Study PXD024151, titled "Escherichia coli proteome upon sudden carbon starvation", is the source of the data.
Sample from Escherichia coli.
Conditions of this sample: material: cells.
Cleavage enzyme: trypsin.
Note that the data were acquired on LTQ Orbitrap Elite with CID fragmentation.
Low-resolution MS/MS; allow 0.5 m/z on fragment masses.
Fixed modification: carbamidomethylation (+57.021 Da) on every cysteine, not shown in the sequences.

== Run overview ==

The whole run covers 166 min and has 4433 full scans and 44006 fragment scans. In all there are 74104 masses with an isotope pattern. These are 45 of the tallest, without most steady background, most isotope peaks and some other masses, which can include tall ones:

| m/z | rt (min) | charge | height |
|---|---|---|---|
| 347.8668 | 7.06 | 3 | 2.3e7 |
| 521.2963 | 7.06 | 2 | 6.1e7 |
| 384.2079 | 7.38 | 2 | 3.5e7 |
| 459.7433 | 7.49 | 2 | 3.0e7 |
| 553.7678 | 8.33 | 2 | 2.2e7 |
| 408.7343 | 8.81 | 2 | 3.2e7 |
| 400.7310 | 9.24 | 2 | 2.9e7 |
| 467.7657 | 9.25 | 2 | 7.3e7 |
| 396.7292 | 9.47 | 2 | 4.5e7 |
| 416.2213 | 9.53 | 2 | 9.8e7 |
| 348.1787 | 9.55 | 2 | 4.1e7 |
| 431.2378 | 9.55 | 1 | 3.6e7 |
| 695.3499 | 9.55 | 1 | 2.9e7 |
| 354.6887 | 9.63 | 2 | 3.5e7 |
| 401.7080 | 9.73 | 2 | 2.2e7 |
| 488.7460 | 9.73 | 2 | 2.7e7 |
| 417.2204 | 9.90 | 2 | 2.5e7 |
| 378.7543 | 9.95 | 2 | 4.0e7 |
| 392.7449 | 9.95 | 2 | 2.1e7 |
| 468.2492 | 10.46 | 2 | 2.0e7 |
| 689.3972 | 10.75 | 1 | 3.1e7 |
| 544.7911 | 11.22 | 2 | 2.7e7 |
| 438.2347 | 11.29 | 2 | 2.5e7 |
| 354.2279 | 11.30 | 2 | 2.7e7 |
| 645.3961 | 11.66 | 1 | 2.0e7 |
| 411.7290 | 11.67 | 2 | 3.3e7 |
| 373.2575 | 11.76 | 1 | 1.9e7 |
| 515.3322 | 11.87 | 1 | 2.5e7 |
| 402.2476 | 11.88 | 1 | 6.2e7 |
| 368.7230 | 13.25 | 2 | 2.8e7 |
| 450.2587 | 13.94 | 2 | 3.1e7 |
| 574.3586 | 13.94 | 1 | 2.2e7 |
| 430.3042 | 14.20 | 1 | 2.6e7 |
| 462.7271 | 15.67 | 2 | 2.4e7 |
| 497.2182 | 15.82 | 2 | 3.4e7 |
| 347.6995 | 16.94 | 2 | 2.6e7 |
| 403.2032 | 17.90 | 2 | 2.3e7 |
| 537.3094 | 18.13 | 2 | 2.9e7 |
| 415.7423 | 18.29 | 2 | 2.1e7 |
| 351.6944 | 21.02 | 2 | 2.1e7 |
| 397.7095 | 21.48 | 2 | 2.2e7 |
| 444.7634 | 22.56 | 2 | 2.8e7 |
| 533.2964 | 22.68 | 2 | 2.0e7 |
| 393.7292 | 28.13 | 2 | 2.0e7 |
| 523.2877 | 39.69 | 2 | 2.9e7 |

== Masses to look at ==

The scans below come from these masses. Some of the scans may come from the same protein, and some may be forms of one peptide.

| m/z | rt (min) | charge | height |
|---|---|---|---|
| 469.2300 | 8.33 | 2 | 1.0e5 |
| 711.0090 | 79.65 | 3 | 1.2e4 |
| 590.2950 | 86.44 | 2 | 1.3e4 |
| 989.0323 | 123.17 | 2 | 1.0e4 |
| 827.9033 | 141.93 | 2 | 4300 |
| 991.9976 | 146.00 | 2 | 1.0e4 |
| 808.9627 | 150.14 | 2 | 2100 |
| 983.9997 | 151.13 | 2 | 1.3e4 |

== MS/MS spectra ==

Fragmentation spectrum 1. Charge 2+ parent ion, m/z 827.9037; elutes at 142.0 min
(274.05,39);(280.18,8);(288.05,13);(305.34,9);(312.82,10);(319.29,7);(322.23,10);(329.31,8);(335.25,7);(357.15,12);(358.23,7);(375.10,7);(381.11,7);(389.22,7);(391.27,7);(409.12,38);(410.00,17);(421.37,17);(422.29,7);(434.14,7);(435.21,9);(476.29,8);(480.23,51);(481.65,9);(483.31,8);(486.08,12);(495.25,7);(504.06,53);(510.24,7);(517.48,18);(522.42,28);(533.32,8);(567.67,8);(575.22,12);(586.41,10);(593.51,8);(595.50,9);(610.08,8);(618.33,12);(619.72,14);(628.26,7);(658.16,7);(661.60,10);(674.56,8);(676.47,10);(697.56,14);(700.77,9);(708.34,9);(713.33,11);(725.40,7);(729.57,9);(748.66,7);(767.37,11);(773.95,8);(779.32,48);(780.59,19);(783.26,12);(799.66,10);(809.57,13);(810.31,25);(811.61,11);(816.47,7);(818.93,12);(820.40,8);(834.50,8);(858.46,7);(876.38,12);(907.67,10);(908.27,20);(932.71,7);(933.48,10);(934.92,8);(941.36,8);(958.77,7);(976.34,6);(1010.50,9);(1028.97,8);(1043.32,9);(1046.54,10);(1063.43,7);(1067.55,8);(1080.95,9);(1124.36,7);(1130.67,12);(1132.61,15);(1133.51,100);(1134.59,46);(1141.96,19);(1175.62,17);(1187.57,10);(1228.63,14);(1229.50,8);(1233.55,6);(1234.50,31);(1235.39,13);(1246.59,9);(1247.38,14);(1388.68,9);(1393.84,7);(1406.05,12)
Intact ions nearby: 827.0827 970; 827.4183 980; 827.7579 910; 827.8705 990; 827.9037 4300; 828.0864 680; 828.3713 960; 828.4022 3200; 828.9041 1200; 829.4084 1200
Peak annotations:
ion	m/z
y2+	322.23
y3+	409.12
y4+	480.23
y5+	593.51
y6+	779.32
y7+	907.67
y9+	1133.51
y10+	1234.50
b4+	421.37
b5+	522.42
b8+	876.38
b10+	1175.62
b11+	1246.59
y3-H2O+	391.27
y5-H2O+	575.22
y12-H2O+	1388.68
b3-H2O+	288.05
b5-H2O+	504.06
b8-H2O+	858.46
b11-H2O+	1228.63
precursor-H2O++	818.93
y9+ M+1	1134.59
y10+ M+1	1235.39
Proposed sequence: FTGDTPEQWLASFR [0.99]
Protein: Uncharacterized protein YrdB (yrdB, P45795)

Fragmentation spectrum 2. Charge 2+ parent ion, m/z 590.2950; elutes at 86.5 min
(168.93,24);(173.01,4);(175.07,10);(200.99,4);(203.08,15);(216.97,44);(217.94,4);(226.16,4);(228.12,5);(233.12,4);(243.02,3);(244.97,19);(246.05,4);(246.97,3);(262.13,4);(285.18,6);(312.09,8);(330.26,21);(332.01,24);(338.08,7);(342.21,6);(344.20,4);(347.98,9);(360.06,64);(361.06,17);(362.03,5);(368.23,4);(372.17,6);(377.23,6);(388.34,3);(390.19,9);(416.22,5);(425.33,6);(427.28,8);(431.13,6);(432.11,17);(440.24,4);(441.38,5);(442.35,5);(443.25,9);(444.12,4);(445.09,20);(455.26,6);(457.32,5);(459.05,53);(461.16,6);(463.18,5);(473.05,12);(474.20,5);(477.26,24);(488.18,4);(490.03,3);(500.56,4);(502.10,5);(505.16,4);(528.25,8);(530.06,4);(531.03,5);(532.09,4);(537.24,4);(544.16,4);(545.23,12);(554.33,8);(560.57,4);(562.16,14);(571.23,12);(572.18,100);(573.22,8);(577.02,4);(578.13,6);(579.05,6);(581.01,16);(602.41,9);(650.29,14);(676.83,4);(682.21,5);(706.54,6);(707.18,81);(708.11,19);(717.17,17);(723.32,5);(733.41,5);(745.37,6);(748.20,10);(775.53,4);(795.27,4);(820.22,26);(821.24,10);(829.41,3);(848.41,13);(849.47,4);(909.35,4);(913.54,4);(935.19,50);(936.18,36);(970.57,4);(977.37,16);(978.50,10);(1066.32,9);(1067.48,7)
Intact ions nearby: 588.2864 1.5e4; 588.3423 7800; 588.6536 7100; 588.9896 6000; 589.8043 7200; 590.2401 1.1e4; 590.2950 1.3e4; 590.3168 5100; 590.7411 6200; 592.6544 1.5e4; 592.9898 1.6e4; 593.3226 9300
Peak annotations:
ion	m/z
y4+	432.11
y5+	545.23
y6+	602.41
y7+	717.17
y8+	848.41
y9+	977.37
b2+	203.08
b3+	332.01
b4+	463.18
b5+	578.13
b7+	748.20
y2-NH3+	243.02
y5-NH3+	528.25
b4-H2O+	445.09
a2+	175.07
precursor-H2O++	581.01
y8+ M+1	849.47
y9+ M+1	978.50
Proposed sequence: MAEMDGIATLK [0.90]
Protein: Transcriptional regulatory protein ZraR (zraR, Q8X613)

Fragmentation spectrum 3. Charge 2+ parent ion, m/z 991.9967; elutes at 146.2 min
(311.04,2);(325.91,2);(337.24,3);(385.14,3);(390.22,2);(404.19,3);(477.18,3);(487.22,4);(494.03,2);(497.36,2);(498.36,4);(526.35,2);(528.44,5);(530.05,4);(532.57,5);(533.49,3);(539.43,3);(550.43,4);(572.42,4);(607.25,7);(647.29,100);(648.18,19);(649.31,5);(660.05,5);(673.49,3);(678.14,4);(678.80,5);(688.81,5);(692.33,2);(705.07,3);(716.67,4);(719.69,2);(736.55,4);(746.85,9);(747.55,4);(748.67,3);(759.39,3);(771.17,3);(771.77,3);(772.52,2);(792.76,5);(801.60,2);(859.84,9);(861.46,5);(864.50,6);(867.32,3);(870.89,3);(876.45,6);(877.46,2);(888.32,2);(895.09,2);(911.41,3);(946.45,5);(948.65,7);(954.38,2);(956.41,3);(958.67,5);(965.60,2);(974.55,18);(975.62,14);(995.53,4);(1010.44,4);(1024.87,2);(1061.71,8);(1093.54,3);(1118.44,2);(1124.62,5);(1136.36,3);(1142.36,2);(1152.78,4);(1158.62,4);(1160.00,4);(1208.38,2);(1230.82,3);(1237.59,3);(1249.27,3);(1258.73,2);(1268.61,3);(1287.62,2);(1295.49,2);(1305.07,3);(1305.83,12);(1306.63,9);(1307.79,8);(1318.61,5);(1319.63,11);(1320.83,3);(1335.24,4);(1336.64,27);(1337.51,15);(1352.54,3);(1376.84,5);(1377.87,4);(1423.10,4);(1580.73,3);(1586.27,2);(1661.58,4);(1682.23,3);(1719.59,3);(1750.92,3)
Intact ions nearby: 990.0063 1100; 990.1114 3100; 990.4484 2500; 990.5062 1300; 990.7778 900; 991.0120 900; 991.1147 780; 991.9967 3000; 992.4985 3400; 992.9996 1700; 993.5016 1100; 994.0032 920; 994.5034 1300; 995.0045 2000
Peak annotations:
ion	m/z
y4+	550.43
y5+	647.29
y6+	746.85
y7+	859.84
y8+	974.55
y9+	1061.71
y11+	1305.83
y12+	1376.84
b5+	607.25
b10+	1124.62
b11+	1237.59
b12+	1336.64
b12-NH3+	1319.63
a7+	747.55
y5+ M+1	648.18
y8+ M+1	975.62
b12-NH3+ M+1	1320.83
b12+ M+1	1337.51
y12+ M+1	1377.87
Proposed sequence: LQSMM[+15.9949]APFSDLVPEVFR [0.65]; else LQSM[+15.9949]MAPFSDLVPEVFR [0.35]
Protein: tRNA/tmRNA (uracil-C(5))-methyltransferase (trmA, P23003)

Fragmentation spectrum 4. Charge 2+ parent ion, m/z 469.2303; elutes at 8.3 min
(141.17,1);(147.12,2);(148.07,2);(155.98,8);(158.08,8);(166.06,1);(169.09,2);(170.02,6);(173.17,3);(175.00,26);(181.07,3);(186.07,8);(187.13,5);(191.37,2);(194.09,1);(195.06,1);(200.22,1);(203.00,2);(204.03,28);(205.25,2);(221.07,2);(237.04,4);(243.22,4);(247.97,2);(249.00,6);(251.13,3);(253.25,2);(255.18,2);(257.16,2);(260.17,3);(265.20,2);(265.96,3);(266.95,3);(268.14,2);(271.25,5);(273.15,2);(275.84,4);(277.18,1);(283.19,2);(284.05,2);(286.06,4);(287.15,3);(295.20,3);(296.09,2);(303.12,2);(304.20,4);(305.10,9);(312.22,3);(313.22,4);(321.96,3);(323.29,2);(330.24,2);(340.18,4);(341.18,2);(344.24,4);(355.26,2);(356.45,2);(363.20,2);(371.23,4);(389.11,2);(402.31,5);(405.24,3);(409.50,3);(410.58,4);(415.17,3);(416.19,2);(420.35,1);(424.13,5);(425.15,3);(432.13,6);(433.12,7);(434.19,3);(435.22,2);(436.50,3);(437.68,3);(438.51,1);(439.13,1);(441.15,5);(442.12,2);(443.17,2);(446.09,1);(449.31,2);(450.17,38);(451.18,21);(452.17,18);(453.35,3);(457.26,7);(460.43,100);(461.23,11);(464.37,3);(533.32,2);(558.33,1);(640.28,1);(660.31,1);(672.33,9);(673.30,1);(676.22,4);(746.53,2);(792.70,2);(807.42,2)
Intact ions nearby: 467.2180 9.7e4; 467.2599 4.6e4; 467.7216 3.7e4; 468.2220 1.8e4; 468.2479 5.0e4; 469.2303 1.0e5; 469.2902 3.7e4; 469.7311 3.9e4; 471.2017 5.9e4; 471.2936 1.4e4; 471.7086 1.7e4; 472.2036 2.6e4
Peak annotations:
ion	m/z
y1+	155.98
y2+	243.22
y3+	344.24
y4+	457.26
y6+	672.33
b3-NH3+	363.20
precursor-H2O++	460.43
y6+ M+1	673.30
Proposed sequence: QHNTLTSH [0.99]
Protein: Protein TsgA (tsgA, P60778)

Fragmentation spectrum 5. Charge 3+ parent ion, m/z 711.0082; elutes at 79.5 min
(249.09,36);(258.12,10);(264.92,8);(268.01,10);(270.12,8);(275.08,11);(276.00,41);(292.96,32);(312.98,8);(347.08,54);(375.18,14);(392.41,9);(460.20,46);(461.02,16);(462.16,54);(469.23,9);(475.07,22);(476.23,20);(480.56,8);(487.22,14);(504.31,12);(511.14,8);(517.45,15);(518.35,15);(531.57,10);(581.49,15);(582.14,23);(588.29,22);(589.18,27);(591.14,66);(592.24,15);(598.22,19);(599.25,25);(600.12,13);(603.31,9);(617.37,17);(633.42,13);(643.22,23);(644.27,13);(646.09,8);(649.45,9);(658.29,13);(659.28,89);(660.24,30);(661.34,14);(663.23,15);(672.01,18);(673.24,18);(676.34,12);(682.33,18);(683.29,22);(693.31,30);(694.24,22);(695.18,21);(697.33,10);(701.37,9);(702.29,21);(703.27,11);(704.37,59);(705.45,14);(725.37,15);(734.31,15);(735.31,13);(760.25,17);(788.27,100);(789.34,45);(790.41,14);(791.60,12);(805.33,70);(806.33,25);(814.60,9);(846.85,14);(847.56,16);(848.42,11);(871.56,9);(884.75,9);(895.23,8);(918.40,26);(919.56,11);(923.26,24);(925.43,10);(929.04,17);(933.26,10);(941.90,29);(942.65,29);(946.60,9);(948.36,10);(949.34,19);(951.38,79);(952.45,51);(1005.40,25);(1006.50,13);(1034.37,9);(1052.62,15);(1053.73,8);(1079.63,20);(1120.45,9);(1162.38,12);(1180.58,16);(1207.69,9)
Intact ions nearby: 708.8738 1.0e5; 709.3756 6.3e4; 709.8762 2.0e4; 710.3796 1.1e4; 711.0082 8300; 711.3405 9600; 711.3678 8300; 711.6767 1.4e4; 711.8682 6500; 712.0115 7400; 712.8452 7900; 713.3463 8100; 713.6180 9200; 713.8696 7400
Peak annotations:
ion	m/z
y2+	276.00
y3+	347.08
y4+	460.20
y5+	588.29
y6+	659.28
y7+	788.27
y8+	951.38
y13++	760.25
y16++	941.90
b2+	249.09
b4+	475.07
b8+	923.26
b8++	462.16
b10++	591.14
b9-H2O+	1034.37
b10-H2O+	1162.38
y4+ M+1	461.02
y6+ M+1	660.24
y7+ M+1	789.34
y8+ M+1	952.45
Proposed sequence: M[+15.9949]TPEHLPTEQYEAQLAEK [0.99]
Protein: tRNA/tmRNA (uracil-C(5))-methyltransferase (trmA, P23003)

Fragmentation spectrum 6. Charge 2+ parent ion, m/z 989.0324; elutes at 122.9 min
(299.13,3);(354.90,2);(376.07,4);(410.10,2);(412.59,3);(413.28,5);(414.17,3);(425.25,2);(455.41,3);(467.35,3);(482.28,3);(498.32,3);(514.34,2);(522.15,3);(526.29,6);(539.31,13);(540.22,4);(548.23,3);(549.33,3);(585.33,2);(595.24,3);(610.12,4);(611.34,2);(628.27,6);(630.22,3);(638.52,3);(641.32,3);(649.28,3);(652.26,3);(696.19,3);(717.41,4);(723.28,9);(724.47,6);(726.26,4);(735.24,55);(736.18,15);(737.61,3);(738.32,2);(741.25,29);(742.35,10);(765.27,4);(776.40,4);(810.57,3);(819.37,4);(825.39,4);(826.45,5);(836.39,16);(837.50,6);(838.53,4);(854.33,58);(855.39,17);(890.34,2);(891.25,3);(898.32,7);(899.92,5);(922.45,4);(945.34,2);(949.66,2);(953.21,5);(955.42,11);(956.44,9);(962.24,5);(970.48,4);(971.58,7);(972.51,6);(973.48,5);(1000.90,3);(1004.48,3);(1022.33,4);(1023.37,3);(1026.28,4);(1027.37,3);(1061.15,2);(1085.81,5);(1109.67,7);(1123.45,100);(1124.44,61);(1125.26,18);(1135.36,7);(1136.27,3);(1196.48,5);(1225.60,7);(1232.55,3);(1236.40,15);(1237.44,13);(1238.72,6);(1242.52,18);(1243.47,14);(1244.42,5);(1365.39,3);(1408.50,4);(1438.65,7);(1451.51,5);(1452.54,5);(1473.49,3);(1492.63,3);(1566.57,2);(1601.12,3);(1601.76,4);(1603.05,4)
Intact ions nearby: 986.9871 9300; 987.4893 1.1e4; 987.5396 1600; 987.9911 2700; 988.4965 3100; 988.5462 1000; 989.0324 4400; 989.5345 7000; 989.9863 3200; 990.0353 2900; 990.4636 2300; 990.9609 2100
Peak annotations:
ion	m/z
y3+	376.07
y4+	539.31
y6+	735.24
y7+	898.32
y8+	955.42
y9+	1026.28
y10+	1123.45
y11+	1236.40
y13+	1451.51
y13++	726.26
b5+	526.29
b7+	741.25
b8+	854.33
b12+	1242.52
b14+	1438.65
b15+	1601.76
y4-NH3+	522.15
b6-H2O+	595.24
b7-H2O+	723.28
b8-H2O+	836.39
b10-H2O+	1004.48
b12-NH3+	1225.60
a8+	826.45
y4+ M+1	540.22
y6+ M+1	736.18
b7+ M+1	742.35
b8-H2O+ M+1	837.50
b8+ M+1	855.39
y9+ M+1	1027.37
y10+ M+1	1124.44
y11+ M+1	1237.44
b12+ M+1	1243.47
y13+ M+1	1452.54
Proposed sequence: LIDALSQLPAGYPVYSNR [0.99]
Protein: 2-succinyl-5-enolpyruvyl-6-hydroxy-3-cyclohexene-1-carboxylate synthase (menD, P17109)

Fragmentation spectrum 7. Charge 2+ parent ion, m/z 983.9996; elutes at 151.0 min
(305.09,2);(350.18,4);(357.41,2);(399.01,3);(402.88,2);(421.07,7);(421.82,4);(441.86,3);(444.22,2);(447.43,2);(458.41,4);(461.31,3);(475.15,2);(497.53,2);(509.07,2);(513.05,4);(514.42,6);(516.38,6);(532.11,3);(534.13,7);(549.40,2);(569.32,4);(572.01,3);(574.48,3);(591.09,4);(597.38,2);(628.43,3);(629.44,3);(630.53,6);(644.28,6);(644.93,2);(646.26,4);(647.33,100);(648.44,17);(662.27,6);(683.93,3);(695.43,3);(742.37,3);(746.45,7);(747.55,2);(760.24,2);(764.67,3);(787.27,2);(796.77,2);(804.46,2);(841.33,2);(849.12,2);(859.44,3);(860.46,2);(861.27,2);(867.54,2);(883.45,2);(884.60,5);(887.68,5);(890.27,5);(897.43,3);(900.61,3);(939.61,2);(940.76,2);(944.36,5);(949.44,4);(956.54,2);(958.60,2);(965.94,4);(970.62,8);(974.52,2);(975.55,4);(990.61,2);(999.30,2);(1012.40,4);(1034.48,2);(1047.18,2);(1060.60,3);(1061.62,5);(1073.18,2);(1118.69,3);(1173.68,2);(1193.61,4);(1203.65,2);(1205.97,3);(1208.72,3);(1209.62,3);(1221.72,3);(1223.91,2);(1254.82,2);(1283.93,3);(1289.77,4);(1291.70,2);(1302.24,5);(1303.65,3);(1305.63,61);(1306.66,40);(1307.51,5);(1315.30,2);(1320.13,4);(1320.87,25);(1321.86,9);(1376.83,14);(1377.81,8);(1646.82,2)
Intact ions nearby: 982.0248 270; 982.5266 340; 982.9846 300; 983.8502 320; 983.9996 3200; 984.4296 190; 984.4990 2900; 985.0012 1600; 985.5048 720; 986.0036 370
Peak annotations:
ion	m/z
y5+	647.33
y6+	746.45
y7+	859.44
y8+	974.52
y9+	1061.62
y10+	1208.72
y11+	1305.63
y12+	1376.83
b6+	662.27
b11+	1221.72
b12+	1320.87
y2-NH3+	305.09
y8-H2O+	956.54
b6-H2O+	644.28
b7-NH3+	742.37
b11-H2O+	1203.65
b12-NH3+	1303.65
y5+ M+1	648.44
y6+ M+1	747.55
y7+ M+1	860.46
y11+ M+1	1306.66
b12+ M+1	1321.86
y12+ M+1	1377.81
Proposed sequence: LQSMMAPFSDLVPEVFR [0.99]
Protein: tRNA/tmRNA (uracil-C(5))-methyltransferase (trmA, P23003)

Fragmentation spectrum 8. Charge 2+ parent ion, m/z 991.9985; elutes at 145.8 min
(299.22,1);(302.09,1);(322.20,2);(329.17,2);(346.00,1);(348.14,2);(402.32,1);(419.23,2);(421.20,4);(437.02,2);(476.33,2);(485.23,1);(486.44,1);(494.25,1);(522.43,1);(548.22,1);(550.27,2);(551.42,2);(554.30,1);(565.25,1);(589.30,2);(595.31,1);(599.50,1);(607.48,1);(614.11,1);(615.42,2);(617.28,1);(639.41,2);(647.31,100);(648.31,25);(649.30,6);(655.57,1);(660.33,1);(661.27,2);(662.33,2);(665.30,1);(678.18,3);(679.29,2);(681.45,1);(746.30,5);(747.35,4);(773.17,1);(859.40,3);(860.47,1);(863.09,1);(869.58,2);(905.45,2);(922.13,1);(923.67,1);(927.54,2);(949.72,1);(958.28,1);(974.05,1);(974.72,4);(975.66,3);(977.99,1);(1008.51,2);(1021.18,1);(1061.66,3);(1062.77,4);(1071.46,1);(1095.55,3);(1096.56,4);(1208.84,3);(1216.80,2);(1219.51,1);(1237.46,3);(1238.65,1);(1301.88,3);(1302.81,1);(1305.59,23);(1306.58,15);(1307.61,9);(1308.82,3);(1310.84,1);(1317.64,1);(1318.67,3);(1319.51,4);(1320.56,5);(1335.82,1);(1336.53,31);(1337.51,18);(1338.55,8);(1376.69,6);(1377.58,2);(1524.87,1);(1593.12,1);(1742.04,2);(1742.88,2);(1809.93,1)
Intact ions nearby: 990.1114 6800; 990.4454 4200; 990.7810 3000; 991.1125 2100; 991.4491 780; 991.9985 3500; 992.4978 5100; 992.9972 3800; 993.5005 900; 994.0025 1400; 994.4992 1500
Relative to scan 7, this peptide measures about 16.00 Da heavier. Recurring here: that scan's y5+, y6+, y7+, y11+ and y12+. Moved by the same mass: that scan's b6+ to 678.18, b11+ to 1237.46, b12+ to 1336.53.
Peak annotations:
ion	m/z
y2+	322.20
y3+	421.20
y4+	550.27
y5+	647.31
y6+	746.30
y7+	859.40
y11+	1305.59
y12+	1376.69
b6+	678.18
b11+	1237.46
b12+	1336.53
b8-NH3+	905.45
b12-H2O+	1318.67
b12-NH3+	1319.51
y5+ M+1	648.31
b6+ M+1	679.29
y7+ M+1	860.47
b11+ M+1	1238.65
y11+ M+1	1306.58
b12+ M+1	1337.51
y12+ M+1	1377.58
Proposed sequence: LQSM[+15.9949]MAPFSDLVPEVFR [0.55]; else LQSMM[+15.9949]APFSDLVPEVFR [0.40]
Protein: tRNA/tmRNA (uracil-C(5))-methyltransferase (trmA, P23003)

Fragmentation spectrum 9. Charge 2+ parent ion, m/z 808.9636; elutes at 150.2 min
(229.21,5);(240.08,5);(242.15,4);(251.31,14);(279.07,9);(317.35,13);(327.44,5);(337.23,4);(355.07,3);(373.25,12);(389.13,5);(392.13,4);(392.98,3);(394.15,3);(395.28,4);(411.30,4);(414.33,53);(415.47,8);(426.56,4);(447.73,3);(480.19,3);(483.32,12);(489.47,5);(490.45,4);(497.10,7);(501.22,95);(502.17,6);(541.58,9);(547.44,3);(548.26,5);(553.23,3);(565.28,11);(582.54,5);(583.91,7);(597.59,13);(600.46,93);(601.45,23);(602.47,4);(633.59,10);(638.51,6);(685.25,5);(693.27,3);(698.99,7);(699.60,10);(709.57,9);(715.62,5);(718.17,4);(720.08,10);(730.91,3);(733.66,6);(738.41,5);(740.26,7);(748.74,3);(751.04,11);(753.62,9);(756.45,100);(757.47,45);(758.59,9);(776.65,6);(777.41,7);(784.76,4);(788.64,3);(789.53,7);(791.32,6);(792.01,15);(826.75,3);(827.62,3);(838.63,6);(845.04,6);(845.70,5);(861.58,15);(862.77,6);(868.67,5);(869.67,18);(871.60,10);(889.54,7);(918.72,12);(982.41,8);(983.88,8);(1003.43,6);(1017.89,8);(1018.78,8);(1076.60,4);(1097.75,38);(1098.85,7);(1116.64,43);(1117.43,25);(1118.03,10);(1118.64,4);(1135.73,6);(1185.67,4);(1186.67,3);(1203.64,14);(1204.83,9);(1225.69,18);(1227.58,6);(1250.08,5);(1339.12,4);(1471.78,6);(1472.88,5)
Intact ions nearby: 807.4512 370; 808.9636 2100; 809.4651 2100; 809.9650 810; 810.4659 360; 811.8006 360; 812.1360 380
Peak annotations:
ion	m/z
y3+	317.35
y4+	414.33
y5+	501.22
y6+	600.46
y7+	699.60
y8+	756.45
y9+	869.67
y11+	1097.75
y12+	1225.69
b2+	279.07
b3+	392.13
b7+	861.58
b8+	918.72
b10+	1116.64
b11+	1203.64
y5-H2O+	483.32
b11-H2O+	1185.67
a2+	251.31
y4+ M+1	415.47
y6+ M+1	601.45
y8+ M+1	757.47
b7+ M+1	862.77
y11+ M+1	1098.85
b11+ M+1	1204.83
Proposed sequence: FMLQDLLGVVSPGLK [0.99]
Protein: Peptide transporter CstA (cstA, P15078)

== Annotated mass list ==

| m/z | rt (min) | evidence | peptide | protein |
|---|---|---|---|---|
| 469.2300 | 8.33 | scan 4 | QHNTLTSH | tsgA |
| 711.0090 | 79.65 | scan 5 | M[+15.9949]TPEHLPTEQYEAQLAEK | trmA |
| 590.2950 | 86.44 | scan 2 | MAEMDGIATLK | zraR |
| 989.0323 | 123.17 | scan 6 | LIDALSQLPAGYPVYSNR | menD |
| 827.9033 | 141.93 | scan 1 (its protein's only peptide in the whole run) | FTGDTPEQWLASFR | yrdB (rests on one peptide) |
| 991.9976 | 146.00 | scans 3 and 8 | LQSMM[+15.9949]APFSDLVPEVFR (site uncertain) | trmA |
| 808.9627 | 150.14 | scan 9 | FMLQDLLGVVSPGLK | cstA |
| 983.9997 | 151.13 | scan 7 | LQSMMAPFSDLVPEVFR | trmA |

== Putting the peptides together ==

- Scans 3, 5, 7 and 8: 2 peptides of tRNA/tmRNA (uracil-C(5))-methyltransferase (trmA, P23003). These scans cover residues 1-18 and 22-38 of its 366 residues.